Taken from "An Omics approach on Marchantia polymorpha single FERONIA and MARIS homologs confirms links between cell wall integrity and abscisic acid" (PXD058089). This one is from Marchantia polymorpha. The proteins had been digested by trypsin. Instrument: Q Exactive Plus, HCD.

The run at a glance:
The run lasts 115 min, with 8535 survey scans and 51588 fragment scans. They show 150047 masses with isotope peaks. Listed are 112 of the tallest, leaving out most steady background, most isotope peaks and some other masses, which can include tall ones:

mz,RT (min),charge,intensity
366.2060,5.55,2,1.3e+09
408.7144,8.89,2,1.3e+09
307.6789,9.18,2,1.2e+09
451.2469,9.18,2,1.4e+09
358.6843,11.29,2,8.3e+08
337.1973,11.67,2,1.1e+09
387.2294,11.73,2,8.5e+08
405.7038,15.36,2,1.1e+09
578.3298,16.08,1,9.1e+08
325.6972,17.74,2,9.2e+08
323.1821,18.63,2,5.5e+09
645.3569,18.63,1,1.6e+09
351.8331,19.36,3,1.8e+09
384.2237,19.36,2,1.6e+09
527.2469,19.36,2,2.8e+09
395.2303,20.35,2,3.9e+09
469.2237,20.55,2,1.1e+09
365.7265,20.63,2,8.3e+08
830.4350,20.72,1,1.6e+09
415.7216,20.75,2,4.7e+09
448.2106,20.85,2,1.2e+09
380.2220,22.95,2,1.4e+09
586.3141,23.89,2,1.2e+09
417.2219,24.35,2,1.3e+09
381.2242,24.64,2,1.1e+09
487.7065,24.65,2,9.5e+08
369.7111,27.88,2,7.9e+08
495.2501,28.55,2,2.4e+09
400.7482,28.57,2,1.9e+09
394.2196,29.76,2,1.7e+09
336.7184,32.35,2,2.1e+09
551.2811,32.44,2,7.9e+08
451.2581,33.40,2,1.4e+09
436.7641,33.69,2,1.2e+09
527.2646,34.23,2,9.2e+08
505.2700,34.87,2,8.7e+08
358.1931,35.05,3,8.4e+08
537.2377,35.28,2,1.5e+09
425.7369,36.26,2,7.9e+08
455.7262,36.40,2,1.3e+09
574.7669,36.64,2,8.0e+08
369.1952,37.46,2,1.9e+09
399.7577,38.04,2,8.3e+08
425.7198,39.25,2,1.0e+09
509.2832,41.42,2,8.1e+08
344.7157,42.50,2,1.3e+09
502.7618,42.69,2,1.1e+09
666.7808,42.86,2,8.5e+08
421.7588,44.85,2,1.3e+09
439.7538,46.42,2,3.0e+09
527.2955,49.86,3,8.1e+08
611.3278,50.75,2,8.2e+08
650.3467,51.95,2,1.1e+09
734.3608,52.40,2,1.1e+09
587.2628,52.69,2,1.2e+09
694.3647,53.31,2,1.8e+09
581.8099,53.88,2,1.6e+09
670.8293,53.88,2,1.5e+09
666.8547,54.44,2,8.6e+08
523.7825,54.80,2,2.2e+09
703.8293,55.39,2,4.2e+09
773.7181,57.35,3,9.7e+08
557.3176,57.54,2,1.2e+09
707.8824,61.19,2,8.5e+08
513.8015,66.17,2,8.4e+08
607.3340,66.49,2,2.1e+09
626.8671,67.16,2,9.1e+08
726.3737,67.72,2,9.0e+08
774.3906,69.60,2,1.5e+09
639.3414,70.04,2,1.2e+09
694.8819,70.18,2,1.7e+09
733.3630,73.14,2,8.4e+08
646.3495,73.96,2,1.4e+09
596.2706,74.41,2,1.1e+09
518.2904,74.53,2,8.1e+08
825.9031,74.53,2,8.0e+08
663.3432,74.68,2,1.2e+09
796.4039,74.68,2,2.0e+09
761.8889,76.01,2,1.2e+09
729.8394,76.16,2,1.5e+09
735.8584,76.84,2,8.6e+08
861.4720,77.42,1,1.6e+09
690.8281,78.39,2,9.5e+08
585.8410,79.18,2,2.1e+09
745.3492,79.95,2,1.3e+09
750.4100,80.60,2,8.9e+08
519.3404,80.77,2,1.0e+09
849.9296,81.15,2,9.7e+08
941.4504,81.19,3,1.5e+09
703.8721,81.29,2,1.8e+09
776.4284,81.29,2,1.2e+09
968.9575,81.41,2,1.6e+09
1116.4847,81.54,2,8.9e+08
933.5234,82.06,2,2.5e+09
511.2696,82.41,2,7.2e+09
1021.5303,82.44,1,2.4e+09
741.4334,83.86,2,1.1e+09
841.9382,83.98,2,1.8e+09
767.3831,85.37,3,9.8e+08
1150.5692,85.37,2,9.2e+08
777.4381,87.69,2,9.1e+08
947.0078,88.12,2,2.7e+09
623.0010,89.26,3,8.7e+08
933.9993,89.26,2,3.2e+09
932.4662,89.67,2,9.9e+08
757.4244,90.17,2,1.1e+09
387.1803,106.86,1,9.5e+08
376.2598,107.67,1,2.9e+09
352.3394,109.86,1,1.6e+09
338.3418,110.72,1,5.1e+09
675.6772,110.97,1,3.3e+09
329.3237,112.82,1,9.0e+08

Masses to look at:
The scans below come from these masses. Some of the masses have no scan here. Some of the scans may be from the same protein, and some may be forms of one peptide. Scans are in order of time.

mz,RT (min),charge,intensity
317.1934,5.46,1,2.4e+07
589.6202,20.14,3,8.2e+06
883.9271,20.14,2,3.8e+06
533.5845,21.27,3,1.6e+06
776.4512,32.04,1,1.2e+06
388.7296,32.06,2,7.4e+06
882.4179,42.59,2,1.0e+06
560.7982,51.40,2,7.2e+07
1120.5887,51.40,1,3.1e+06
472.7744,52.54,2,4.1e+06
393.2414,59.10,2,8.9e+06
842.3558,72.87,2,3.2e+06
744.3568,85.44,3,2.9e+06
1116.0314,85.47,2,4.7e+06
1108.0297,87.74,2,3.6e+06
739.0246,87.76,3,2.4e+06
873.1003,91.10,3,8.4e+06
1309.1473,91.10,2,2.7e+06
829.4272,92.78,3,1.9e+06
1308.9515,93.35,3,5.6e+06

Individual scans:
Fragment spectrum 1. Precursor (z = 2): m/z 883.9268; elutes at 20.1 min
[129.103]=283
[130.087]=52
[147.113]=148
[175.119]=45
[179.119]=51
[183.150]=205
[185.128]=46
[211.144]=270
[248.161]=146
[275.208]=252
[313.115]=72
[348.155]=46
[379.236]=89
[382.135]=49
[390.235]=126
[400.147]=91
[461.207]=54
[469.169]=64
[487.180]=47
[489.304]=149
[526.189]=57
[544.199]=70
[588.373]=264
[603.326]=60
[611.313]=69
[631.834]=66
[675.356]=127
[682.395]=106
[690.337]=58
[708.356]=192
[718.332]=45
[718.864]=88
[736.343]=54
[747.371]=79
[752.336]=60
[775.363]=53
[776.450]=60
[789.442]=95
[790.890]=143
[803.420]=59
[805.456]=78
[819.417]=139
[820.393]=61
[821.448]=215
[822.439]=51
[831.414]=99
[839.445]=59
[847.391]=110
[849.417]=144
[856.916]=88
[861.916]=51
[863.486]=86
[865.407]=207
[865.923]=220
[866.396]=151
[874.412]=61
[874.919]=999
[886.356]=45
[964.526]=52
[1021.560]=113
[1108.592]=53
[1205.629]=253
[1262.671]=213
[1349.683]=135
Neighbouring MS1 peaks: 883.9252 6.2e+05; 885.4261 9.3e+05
Fragment annotation:
* 147.113 = y1+
* 275.208 = y2+
* 390.235 = y3+
* 489.304 = y4+
* 588.373 = y5+
* 776.450 = y7+
* 863.486 = y8+
* 964.526 = y9+
* 1021.560 = y10+
* 1108.592 = y11+
* 1205.629 = y12+
* 603.326 = y12++
* 1262.671 = y13+
* 631.834 = y13++
* 1349.683 = y14+
* 675.356 = y14++
* 718.864 = y15++
* 747.371 = y16++
* 790.890 = y17++
* 819.417 = y18++
* 129.103 = y1-H2O+
* 130.087 = y1-NH3+
* 313.115 = b4-H2O+
* 400.147 = b5-H2O+
* 487.180 = b6-H2O+
* 544.199 = b7-H2O+
* 886.356 = b11-H2O+
* 874.919 = p-H2O++
Proposed sequence: EGSGSSGPSGTSTSVVDKK
Confidence in the match: 99%

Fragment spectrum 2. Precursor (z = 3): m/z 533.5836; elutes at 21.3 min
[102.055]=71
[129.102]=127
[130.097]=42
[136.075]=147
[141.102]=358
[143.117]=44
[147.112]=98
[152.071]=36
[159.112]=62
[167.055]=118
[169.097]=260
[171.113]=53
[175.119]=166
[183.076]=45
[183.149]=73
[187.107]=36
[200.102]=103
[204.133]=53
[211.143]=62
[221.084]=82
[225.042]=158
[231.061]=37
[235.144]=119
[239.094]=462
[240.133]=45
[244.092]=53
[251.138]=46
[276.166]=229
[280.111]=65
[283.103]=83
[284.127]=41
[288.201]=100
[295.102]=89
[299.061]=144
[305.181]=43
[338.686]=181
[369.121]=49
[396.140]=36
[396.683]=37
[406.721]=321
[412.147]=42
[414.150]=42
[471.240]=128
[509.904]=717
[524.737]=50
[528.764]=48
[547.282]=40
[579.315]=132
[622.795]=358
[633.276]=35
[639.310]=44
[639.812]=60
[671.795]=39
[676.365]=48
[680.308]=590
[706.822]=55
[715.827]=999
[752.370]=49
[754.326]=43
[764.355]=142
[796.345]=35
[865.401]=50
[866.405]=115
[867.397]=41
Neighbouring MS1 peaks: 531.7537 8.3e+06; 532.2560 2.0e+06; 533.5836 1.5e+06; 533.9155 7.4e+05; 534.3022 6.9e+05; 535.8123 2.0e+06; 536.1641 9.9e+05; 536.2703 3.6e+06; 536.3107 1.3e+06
Fragment annotation:
* 175.119 = y1+
* 276.166 = y2+
* 406.721 = y7++
* 471.240 = y8++
* 622.795 = y11++
* 680.308 = y12++
* 715.827 = y13++
* 764.355 = y14++
* 509.904 = y14+++
* 169.097 = b2+
* 240.133 = b3+
* 671.795 = y12-NH3++
* 706.822 = y13-H2O++
* 141.102 = a2+
* 102.055 = Imm-E
Proposed sequence: APADSTDEPRGPETR
Confidence in the match: 99%

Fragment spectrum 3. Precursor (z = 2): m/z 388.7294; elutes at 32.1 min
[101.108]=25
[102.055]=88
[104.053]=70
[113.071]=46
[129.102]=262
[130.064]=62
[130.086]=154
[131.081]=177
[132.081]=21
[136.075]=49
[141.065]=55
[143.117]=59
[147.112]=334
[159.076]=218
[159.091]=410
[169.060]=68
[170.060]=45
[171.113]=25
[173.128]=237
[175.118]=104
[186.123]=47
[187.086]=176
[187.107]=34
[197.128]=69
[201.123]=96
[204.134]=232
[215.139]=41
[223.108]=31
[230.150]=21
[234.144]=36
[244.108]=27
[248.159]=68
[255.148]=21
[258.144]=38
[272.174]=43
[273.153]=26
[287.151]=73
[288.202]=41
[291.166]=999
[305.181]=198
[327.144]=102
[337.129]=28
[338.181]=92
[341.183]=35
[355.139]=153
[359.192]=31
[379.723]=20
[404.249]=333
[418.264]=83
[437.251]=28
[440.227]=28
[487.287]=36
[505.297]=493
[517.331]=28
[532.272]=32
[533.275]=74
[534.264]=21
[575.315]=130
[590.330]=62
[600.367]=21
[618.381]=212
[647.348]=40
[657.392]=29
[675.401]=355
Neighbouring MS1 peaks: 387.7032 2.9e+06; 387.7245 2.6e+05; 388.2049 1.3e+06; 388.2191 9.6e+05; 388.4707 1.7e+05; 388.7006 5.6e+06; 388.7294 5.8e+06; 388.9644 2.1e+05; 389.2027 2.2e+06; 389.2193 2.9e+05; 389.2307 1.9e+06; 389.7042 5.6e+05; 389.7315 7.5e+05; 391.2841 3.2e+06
Fragment annotation:
* 147.112 = y1+
* 248.159 = y2+
* 305.181 = y3+
* 418.264 = y4+
* 505.297 = y5+
* 618.381 = y6+
* 675.401 = y7+
* 159.076 = b2+
* 359.192 = b4+
* 129.102 = y1-H2O+
* 130.086 = y1-NH3+
* 230.150 = y2-H2O+
* 201.123 = y4-NH3++
* 487.287 = y5-H2O+
* 600.367 = y6-H2O+
* 657.392 = y7-H2O+
* 141.065 = b2-H2O+
* 341.183 = b4-H2O+
* 131.081 = a2+
* 379.723 = p-H2O++
* 258.144 = internal GIS
* 101.108 = Imm-K
Proposed sequence: TGISLGTK
Confidence in the match: 99%

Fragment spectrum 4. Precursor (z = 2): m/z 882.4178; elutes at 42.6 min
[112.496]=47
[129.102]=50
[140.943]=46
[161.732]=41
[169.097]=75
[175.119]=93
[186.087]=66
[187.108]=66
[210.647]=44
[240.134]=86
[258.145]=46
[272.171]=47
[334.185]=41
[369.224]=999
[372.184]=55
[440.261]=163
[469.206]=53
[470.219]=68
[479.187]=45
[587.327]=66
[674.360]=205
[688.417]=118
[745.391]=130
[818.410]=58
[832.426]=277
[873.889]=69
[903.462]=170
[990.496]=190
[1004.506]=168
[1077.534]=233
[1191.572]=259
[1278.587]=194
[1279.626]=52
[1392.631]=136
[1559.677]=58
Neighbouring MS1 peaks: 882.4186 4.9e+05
Fragment annotation:
* 175.119 = y1+
* 272.171 = y2+
* 369.224 = y3+
* 440.261 = y4+
* 587.327 = y5+
* 674.360 = y6+
* 745.391 = y7+
* 832.426 = y8+
* 903.462 = y9+
* 990.496 = y10+
* 1077.534 = y11+
* 1191.572 = y12+
* 1278.587 = y13+
* 1392.631 = y14+
* 187.108 = b2+
* 258.145 = b3+
* 372.184 = b4+
* 169.097 = b2-H2O+
* 240.134 = b3-H2O+
* 469.206 = b5-NH3+
* 873.889 = p-NH3++
* 186.087 = internal AN
Proposed sequence: VSANNSNSSASASFAPPR
Confidence in the match: 99%

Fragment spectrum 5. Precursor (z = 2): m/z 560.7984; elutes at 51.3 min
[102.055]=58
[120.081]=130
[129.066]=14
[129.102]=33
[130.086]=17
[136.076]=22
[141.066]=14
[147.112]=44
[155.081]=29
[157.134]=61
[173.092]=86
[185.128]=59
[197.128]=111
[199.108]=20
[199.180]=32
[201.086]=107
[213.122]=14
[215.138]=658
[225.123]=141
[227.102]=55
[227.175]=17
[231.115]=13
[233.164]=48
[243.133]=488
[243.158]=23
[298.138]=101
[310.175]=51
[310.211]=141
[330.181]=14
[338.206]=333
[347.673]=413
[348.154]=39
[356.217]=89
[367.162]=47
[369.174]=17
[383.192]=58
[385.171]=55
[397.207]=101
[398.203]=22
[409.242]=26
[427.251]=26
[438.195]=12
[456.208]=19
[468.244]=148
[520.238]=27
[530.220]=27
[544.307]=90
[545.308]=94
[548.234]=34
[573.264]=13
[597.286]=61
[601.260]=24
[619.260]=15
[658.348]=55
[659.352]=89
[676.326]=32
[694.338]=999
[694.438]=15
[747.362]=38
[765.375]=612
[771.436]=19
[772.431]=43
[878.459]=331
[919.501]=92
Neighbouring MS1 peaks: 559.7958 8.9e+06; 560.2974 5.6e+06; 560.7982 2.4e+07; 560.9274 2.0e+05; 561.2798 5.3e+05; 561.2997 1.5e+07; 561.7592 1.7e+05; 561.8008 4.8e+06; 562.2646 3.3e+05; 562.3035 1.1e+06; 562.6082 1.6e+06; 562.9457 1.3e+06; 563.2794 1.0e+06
Fragment annotation:
* 147.112 = y1+
* 310.175 = y2+
* 397.207 = y3+
* 468.244 = y4+
* 597.286 = y5+
* 694.338 = y6+
* 347.673 = y6++
* 765.375 = y7+
* 383.192 = y7++
* 878.459 = y8+
* 243.133 = b2+
* 356.217 = b3+
* 427.251 = b4+
* 129.102 = y1-H2O+
* 130.086 = y1-NH3+
* 676.326 = y6-H2O+
* 747.362 = y7-H2O+
* 225.123 = b2-H2O+
* 338.206 = b3-H2O+
* 409.242 = b4-H2O+
* 102.055 = a1+
* 215.138 = a2+
* 157.134 = internal IA-CO
* 185.128 = internal IA
* 199.108 = internal PE-CO
* 199.180 = internal LI-CO
* 227.102 = internal PE
* 227.175 = internal LI
* 298.138 = internal APE
* 369.174 = internal APEA
* 385.171 = internal PEAS
* 548.234 = internal PEASY
* 136.076 = Imm-Y
Proposed sequence: ELIAPEASYK
Confidence in the match: 99%
Likely also present: AEFLNPGGSVK [z=2] - b2+ 201.086, b3+ 348.154, y6+ 544.307, y7+ 658.348, y8+ 771.436

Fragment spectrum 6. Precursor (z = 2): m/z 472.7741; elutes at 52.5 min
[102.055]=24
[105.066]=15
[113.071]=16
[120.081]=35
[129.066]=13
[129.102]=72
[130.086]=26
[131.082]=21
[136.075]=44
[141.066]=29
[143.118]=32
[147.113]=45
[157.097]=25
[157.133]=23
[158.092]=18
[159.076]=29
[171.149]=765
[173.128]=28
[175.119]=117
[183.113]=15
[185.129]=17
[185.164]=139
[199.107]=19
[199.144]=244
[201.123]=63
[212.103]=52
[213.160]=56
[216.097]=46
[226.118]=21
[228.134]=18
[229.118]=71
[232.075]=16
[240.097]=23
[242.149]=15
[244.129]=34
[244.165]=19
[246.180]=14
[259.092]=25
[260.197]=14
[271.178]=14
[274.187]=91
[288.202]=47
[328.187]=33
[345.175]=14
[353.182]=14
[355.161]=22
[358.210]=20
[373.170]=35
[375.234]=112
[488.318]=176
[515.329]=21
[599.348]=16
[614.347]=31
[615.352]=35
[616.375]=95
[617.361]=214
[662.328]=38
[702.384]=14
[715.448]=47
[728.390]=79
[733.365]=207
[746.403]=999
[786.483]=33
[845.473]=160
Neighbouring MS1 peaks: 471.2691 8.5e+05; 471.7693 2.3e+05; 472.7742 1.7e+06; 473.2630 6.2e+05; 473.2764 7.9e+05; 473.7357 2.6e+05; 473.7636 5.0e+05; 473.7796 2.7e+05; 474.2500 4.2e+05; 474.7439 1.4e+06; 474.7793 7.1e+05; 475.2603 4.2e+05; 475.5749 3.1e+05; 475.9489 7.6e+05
Fragment annotation:
* 175.119 = y1+
* 288.202 = y2+
* 375.234 = y3+
* 488.318 = y4+
* 617.361 = y5+
* 746.403 = y6+
* 845.473 = y7+
* 199.144 = b2+
* 328.187 = b3+
* 158.092 = y1-NH3+
* 271.178 = y2-NH3+
* 358.210 = y3-NH3+
* 599.348 = y5-H2O+
* 728.390 = y6-H2O+
* 171.149 = a2+
* 173.128 = internal LS-CO
* 183.113 = internal LS-H2O
* 201.123 = internal LS
* 229.118 = internal VE
* 259.092 = internal EE
* 102.055 = Imm-E
Proposed sequence: VVEELSLR
Confidence in the match: 99%

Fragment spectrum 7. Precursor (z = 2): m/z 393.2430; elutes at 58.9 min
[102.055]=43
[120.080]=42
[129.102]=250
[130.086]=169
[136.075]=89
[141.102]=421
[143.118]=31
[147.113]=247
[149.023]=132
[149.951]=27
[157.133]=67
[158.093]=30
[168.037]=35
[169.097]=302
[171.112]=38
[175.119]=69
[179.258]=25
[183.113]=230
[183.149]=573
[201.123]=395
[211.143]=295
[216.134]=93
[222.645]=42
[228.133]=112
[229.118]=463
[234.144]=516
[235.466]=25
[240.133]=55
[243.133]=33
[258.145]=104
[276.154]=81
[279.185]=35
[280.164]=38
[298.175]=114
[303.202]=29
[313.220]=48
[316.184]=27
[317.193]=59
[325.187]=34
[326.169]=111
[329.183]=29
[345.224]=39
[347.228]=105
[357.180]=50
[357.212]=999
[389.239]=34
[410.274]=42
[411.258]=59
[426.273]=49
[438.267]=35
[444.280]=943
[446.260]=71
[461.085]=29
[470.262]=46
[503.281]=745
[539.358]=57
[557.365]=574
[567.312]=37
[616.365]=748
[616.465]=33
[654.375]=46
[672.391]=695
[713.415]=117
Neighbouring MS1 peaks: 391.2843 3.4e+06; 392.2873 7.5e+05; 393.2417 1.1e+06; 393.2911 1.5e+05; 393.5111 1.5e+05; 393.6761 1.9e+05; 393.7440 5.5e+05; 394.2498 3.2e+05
Fragment annotation:
* 147.113 = y1+
* 234.144 = y2+
* 347.228 = y3+
* 444.280 = y4+
* 222.645 = y4++
* 557.365 = y5+
* 279.185 = y5++
* 672.391 = y6+
* 229.118 = b2+
* 129.102 = y1-H2O+
* 130.086 = y1-NH3+
* 216.134 = y2-H2O+
* 426.273 = y4-H2O+
* 539.358 = y5-H2O+
* 654.375 = y6-H2O+
* 201.123 = a2+
* 280.164 = internal PLS-H2O
* 298.175 = internal PLS
* 326.169 = internal DLP
* 411.258 = internal LPLS
Proposed sequence: LDLPLSK
Confidence in the match: 60%
Next best: LDLPISK (confidence 35%)
Leucine and isoleucine cannot be told apart here.

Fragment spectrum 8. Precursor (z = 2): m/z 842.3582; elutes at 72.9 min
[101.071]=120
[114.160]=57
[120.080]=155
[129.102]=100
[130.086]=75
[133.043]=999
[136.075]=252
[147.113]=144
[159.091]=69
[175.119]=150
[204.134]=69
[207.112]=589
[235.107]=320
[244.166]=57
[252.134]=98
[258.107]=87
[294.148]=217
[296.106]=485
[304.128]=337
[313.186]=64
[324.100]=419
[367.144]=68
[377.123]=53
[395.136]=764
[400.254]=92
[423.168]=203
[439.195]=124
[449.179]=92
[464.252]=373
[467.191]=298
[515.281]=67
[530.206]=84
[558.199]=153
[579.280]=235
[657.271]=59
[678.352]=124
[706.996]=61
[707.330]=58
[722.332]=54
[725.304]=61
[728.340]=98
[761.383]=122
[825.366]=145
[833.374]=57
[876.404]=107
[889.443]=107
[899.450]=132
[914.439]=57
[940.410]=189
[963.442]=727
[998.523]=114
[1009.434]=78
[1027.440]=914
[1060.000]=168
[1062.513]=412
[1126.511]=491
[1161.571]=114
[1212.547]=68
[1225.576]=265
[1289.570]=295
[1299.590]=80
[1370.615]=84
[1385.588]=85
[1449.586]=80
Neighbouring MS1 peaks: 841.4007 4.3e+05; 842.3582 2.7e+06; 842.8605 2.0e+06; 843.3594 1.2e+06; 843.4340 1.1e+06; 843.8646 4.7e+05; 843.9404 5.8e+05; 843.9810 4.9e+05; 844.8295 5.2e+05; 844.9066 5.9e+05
Fragment annotation:
* 147.113 = y1+
* 294.148 = y2+
* 464.252 = y4+
* 579.280 = y5+
* 678.352 = y6+
* 940.410 = y8+
* 1027.440 = y9+
* 1126.511 = y10+
* 1289.570 = y11+
* 725.304 = y12++
* 235.107 = b2+
* 395.136 = b3+
* 558.199 = b4+
* 657.271 = b5+
* 129.102 = y1-H2O+
* 130.086 = y1-NH3+
* 400.254 = y4-CH4SO+
* 515.281 = y5-CH4SO+
* 761.383 = y7-CH4SO+
* 963.442 = y9-CH4SO+
* 1009.434 = y9-H2O+
* 1062.513 = y10-CH4SO+
* 1225.576 = y11-CH4SO+
* 377.123 = b3-H2O+
* 207.112 = a2+
* 367.144 = a3+
* 530.206 = a4+
* 296.106 = internal C[Carbamidomethyl]Y-CO
* 324.100 = internal C[Carbamidomethyl]Y
* 423.168 = internal C[Carbamidomethyl]YV
* 120.080 = Imm-F
* 133.043 = Imm-C(cam)
* 136.075 = Imm-Y
Proposed sequence: SFC[Carbamidomethyl]YVSDM[Oxidation]VDGLM[Oxidation]K
Confidence in the match: 99%

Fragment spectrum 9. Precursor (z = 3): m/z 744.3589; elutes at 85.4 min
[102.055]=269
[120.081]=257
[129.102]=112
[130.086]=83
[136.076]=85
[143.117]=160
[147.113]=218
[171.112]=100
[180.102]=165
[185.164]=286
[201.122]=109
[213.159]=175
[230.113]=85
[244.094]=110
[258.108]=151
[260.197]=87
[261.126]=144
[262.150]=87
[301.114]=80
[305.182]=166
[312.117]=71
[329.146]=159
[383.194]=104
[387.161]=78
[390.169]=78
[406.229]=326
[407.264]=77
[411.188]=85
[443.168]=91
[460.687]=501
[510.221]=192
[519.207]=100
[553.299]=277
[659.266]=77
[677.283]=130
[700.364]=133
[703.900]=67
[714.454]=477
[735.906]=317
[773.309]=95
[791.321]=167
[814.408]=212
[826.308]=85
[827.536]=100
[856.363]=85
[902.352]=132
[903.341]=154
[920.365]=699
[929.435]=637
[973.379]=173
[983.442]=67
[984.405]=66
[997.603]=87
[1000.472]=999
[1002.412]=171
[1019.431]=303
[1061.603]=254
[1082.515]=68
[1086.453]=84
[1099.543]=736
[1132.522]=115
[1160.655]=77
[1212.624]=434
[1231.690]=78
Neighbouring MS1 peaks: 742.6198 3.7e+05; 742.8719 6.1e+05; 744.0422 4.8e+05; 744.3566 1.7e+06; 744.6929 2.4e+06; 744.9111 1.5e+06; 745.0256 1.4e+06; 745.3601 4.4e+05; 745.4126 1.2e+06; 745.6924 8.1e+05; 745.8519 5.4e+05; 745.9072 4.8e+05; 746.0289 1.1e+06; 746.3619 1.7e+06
Fragment annotation:
* 147.113 = y1+
* 305.182 = y3+
* 406.229 = y4+
* 553.299 = y5+
* 700.364 = y6+
* 814.408 = y7+
* 929.435 = y8+
* 1000.472 = y9+
* 1099.543 = y10+
* 1212.624 = y11+
* 261.126 = b2+
* 390.169 = b3+
* 519.207 = b4+
* 677.283 = b6+
* 791.321 = b7+
* 920.365 = b8+
* 1019.431 = b9+
* 1132.522 = b10+
* 129.102 = y1-H2O+
* 130.086 = y1-NH3+
* 983.442 = y9-NH3+
* 1082.515 = y10-NH3+
* 659.266 = b6-H2O+
* 773.309 = b7-H2O+
* 856.363 = b8-CH4SO+
* 902.352 = b8-H2O+
* 903.341 = b8-NH3+
* 1002.412 = b9-NH3+
* 143.117 = internal VA-CO
* 171.112 = internal VA
* 185.164 = internal VI-CO
* 213.159 = internal VI
* 244.094 = internal NE
* 301.114 = internal ADN
* 102.055 = Imm-E
* 120.081 = Imm-F
Proposed sequence: LM[Oxidation]EEGTNEVIVADNFFTGTK
Confidence in the match: 99%

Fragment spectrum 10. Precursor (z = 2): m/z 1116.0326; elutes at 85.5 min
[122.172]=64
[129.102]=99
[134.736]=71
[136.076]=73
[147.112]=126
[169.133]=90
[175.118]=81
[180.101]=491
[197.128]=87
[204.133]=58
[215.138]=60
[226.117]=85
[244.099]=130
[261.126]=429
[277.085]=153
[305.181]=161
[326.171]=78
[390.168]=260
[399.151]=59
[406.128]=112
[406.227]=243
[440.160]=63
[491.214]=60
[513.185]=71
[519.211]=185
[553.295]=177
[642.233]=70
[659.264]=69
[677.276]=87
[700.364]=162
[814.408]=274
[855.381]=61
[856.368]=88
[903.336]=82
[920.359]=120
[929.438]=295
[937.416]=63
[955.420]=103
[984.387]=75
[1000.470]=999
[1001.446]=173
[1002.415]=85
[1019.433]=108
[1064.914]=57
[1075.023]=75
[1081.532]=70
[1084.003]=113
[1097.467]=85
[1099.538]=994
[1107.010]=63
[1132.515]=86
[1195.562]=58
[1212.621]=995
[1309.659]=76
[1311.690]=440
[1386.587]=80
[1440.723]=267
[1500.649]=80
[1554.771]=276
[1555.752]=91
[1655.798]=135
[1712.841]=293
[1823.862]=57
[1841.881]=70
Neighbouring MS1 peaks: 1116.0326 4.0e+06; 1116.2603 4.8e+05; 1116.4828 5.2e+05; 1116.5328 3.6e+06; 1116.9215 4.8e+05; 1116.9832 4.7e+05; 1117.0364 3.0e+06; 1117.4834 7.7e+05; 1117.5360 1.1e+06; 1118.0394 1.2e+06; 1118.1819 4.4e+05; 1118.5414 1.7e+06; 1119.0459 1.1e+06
Same neutral mass as scan 9, in a different charge state and at about the same time. Shared peaks include scan 9's y4+, y5+, y6+, y7+, y8+, y9+, y10+ and y11+.
Fragment annotation:
* 147.112 = y1+
* 305.181 = y3+
* 406.227 = y4+
* 553.295 = y5+
* 700.364 = y6+
* 814.408 = y7+
* 929.438 = y8+
* 1000.470 = y9+
* 1099.538 = y10+
* 1212.621 = y11+
* 1311.690 = y12+
* 1440.723 = y13+
* 1554.771 = y14+
* 1712.841 = y16+
* 1841.881 = y17+
* 261.126 = b2+
* 390.168 = b3+
* 519.211 = b4+
* 677.276 = b6+
* 920.359 = b8+
* 1019.433 = b9+
* 1132.515 = b10+
* 129.102 = y1-H2O+
* 1081.532 = y10-H2O+
* 1823.862 = y17-H2O+
* 197.128 = b2-CH4SO+
* 326.171 = b3-CH4SO+
* 659.264 = b6-H2O+
* 856.368 = b8-CH4SO+
* 903.336 = b8-NH3+
* 1002.415 = b9-NH3+
* 491.214 = a4+
* 1107.010 = p-H2O++
* 277.085 = internal M[Oxidation]E
* 406.128 = internal M[Oxidation]EE
Proposed sequence: LM[Oxidation]EEGTNEVIVADNFFTGTK
Confidence in the match: 99%

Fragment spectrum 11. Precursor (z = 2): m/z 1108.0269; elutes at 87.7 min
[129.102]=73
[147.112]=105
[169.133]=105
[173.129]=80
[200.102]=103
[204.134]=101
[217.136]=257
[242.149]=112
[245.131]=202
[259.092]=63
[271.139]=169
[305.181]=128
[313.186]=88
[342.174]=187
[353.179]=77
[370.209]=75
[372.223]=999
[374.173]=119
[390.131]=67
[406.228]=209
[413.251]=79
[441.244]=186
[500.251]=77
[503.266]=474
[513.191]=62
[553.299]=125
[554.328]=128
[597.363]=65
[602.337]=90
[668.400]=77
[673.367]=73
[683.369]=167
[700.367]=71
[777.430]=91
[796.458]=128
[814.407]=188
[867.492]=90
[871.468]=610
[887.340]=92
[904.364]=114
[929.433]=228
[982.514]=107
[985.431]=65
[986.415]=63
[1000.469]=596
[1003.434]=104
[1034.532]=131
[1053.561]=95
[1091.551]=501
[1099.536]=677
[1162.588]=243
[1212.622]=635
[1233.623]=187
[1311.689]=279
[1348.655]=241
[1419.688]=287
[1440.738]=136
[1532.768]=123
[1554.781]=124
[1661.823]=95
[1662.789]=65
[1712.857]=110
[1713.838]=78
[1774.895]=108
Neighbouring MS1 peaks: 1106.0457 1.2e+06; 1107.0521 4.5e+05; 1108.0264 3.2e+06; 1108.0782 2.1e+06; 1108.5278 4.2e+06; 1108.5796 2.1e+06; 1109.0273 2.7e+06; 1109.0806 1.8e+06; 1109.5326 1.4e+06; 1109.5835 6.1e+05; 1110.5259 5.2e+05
Relative to scan 10, this peptide measures about 16.01 Da lighter. Shared peaks include scan 10's y8+, y9+, y10+, y11+, y12+, y13+, y14+ and y16+. Moved by the same mass: that scan's b8+ to 904.364, b9+ to 1003.434.
Fragment annotation:
* 147.112 = y1+
* 305.181 = y3+
* 406.228 = y4+
* 553.299 = y5+
* 700.367 = y6+
* 814.407 = y7+
* 929.433 = y8+
* 1000.469 = y9+
* 1099.536 = y10+
* 1212.622 = y11+
* 1311.689 = y12+
* 1440.738 = y13+
* 1554.781 = y14+
* 1712.857 = y16+
* 245.131 = b2+
* 374.173 = b3+
* 904.364 = b8+
* 1003.434 = b9+
* 129.102 = y1-H2O+
* 887.340 = b8-NH3+
* 985.431 = b9-H2O+
* 986.415 = b9-NH3+
* 217.136 = a2+
* 259.092 = internal EE
* 390.131 = internal MEE
Proposed sequence: LMEEGTNEVIVADNFFTGTK
Confidence in the match: 90%

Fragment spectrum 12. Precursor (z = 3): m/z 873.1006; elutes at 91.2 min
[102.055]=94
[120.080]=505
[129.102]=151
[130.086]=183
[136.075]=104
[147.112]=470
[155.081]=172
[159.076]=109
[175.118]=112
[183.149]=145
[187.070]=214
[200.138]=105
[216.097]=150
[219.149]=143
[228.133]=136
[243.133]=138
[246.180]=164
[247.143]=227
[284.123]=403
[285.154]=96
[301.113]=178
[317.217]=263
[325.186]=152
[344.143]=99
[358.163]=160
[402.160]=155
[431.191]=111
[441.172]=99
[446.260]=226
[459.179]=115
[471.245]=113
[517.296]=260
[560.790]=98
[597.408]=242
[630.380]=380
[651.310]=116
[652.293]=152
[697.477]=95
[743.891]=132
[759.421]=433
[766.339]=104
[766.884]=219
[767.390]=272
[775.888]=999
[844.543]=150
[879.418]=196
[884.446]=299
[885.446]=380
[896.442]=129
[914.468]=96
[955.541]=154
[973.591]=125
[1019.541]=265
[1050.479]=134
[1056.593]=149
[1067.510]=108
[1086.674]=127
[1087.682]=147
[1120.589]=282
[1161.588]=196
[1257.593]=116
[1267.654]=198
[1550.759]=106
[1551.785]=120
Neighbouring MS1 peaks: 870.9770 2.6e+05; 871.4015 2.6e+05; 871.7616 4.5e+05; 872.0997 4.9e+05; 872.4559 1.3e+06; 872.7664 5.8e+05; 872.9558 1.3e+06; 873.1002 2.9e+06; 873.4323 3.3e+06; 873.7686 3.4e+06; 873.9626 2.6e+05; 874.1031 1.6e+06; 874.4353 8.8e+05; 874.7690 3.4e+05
Fragment annotation:
* 147.112 = y1+
* 246.180 = y2+
* 317.217 = y3+
* 446.260 = y4+
* 517.296 = y5+
* 630.380 = y6+
* 759.421 = y7+
* 1019.541 = y9+
* 1120.589 = y10+
* 1267.654 = y11+
* 1550.759 = y14+
* 775.888 = y14++
* 187.070 = b2+
* 301.113 = b3+
* 402.160 = b4+
* 459.179 = b5+
* 896.442 = b9+
* 1067.510 = b11+
* 129.102 = y1-H2O+
* 130.086 = y1-NH3+
* 955.541 = y9-CH4SO+
* 1056.593 = y10-CH4SO+
* 743.891 = y14-CH4SO++
* 766.884 = y14-H2O++
* 441.172 = b5-H2O+
* 651.310 = b7-H2O+
* 652.293 = b7-NH3+
* 766.339 = b8-NH3+
* 879.418 = b9-NH3+
* 1050.479 = b11-NH3+
* 159.076 = a2+
* 155.081 = internal GP
* 200.138 = internal IN-CO
* 216.097 = internal NT
* 228.133 = internal IN
* 243.133 = internal LE
* 284.123 = internal PGE
* 285.154 = internal NIG
* 325.186 = internal PIN
* 431.191 = internal PGEF
* 102.055 = Imm-E
* 120.080 = Imm-F
* 767.390 = y14-H2O++ M+1
Proposed sequence: GENTGPINIGNPGEFTM[Oxidation]LELAEAVK
Confidence in the match: 99%

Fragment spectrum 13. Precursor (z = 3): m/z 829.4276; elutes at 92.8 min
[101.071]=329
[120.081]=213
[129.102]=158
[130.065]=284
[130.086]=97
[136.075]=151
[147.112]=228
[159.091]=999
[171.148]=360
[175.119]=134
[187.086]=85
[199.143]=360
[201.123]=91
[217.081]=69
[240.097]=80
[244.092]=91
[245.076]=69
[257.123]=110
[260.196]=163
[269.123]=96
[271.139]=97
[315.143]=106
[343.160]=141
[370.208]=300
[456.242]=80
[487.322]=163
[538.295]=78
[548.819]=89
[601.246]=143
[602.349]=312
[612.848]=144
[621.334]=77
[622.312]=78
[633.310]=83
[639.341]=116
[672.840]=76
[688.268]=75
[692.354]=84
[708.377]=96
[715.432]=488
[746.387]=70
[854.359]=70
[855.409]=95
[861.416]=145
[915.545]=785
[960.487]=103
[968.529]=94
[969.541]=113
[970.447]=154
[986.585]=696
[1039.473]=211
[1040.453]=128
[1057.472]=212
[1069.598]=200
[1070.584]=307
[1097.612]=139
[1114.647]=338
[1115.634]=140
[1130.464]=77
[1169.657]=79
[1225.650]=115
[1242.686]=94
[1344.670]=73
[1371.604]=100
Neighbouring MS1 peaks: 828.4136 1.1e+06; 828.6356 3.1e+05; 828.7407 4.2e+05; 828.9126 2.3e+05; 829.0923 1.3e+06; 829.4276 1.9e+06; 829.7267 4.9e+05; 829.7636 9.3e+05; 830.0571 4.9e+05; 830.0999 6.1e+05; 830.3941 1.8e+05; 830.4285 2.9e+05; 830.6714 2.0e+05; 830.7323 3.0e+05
Fragment annotation:
* 147.112 = y1+
* 260.196 = y2+
* 487.322 = y4+
* 602.349 = y5+
* 715.432 = y6+
* 915.545 = y8+
* 986.585 = y9+
* 1114.647 = y10+
* 1242.686 = y11+
* 199.143 = b2+
* 370.208 = b4+
* 538.295 = b6+
* 639.341 = b7+
* 855.409 = b9+
* 970.447 = b10+
* 1057.472 = b11+
* 1371.604 = b13+
* 129.102 = y1-H2O+
* 130.086 = y1-NH3+
* 1097.612 = y10-NH3+
* 548.819 = y10-H2O++
* 612.848 = y11-H2O++
* 621.334 = b7-H2O+
* 622.312 = b7-NH3+
* 1039.473 = b11-H2O+
* 1040.453 = b11-NH3+
* 171.148 = a2+
* 201.123 = internal SL
* 217.081 = internal SE
* 245.076 = internal ED
* 257.123 = internal QQ
* 269.123 = internal GNP
* 271.139 = internal VGN
* 315.143 = internal WQ
* 343.160 = internal LDN
* 456.242 = internal LLDN
* 601.246 = internal PATSED
* 101.071 = Imm-Q
* 159.091 = Imm-W
Proposed sequence: VVGNPATSEDSWQQASLLDNILK picked at isotope +1
Confidence in the match: 99%

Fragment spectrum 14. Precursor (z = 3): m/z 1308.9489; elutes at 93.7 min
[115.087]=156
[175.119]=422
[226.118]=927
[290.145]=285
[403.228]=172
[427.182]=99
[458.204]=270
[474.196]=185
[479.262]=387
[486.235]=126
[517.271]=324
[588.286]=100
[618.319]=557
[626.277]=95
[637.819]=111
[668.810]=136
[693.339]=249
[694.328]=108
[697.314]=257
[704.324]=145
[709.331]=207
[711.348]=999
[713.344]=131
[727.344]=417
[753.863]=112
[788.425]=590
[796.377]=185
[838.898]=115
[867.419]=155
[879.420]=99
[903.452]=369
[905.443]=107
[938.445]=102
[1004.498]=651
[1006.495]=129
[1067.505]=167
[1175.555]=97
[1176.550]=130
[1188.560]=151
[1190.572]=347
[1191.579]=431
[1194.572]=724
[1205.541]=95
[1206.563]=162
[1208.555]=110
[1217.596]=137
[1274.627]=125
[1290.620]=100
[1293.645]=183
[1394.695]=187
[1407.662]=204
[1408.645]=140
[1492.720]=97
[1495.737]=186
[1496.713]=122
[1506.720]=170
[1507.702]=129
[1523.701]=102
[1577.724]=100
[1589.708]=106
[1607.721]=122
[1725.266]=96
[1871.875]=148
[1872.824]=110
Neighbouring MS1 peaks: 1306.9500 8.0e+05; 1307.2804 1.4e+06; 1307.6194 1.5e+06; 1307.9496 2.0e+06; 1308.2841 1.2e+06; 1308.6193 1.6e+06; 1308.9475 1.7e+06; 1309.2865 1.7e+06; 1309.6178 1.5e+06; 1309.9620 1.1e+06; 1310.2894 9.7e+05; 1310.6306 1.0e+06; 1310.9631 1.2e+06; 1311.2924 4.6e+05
Fragment annotation: no assignments
Proposed sequence: not identified

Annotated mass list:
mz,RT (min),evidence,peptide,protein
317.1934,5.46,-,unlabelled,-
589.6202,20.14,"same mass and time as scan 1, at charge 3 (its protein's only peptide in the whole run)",EGSGSSGPSGTSTSVVDKK,Uncharacterized protein (A0A176VN75) (rests on one peptide)
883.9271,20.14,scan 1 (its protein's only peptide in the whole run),EGSGSSGPSGTSTSVVDKK,Uncharacterized protein (A0A176VN75) (rests on one peptide)
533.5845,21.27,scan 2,APADSTDEPRGPETR,HECT-type E3 ubiquitin transferase (A0A176W4J0)
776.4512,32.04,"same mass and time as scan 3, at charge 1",TGISLGTK,HECT-type E3 ubiquitin transferase (A0A176W4J0)
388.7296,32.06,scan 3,TGISLGTK,HECT-type E3 ubiquitin transferase (A0A176W4J0)
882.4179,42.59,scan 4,VSANNSNSSASASFAPPR,HECT-type E3 ubiquitin transferase (A0A176W4J0)
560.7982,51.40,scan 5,ELIAPEASYK,UDP-glucuronate decarboxylase (A0A176VXS0)
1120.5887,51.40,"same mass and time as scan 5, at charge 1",ELIAPEASYK,UDP-glucuronate decarboxylase (A0A176VXS0)
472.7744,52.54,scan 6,VVEELSLR,HECT-type E3 ubiquitin transferase (A0A176W4J0)
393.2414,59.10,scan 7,LDLPLSK (I or L uncertain),HECT-type E3 ubiquitin transferase (A0A176W4J0)
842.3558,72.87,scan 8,SFC[Carbamidomethyl]YVSDM[Oxidation]VDGLM[Oxidation]K,UDP-glucuronate decarboxylase (A0A176VXS0)
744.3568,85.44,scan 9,LM[Oxidation]EEGTNEVIVADNFFTGTK,UDP-glucuronate decarboxylase (A0A176VXS0)
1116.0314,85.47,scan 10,LM[Oxidation]EEGTNEVIVADNFFTGTK,UDP-glucuronate decarboxylase (A0A176VXS0)
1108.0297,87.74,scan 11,LMEEGTNEVIVADNFFTGTK,UDP-glucuronate decarboxylase (A0A176VXS0)
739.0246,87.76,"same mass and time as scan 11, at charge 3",LMEEGTNEVIVADNFFTGTK,UDP-glucuronate decarboxylase (A0A176VXS0)
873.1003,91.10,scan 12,GENTGPINIGNPGEFTM[Oxidation]LELAEAVK,UDP-glucuronate decarboxylase (A0A176VXS0)
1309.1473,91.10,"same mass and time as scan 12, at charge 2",GENTGPINIGNPGEFTM[Oxidation]LELAEAVK,UDP-glucuronate decarboxylase (A0A176VXS0)
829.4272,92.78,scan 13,VVGNPATSEDSWQQASLLDNILK picked at isotope +1,HECT-type E3 ubiquitin transferase (A0A176W4J0)
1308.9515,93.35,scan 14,unlabelled,-

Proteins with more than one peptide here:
- Scans 2, 3, 4, 6, 7 and 13: 6 peptides of HECT-type E3 ubiquitin transferase (AXG93_3911s1340, A0A176W4J0). These scans cover residues 29-46, 1067-1081, 1231-1238, 1360-1382, 1688-1694 and 1744-1751 of its 1980 residues.
- Scans 5, 8, 9, 10, 11 and 12: 4 peptides of UDP-glucuronate decarboxylase (AXG93_812s1140, A0A176VXS0). These scans cover residues 52-71, 243-256 and 260-294 of its 347 residues.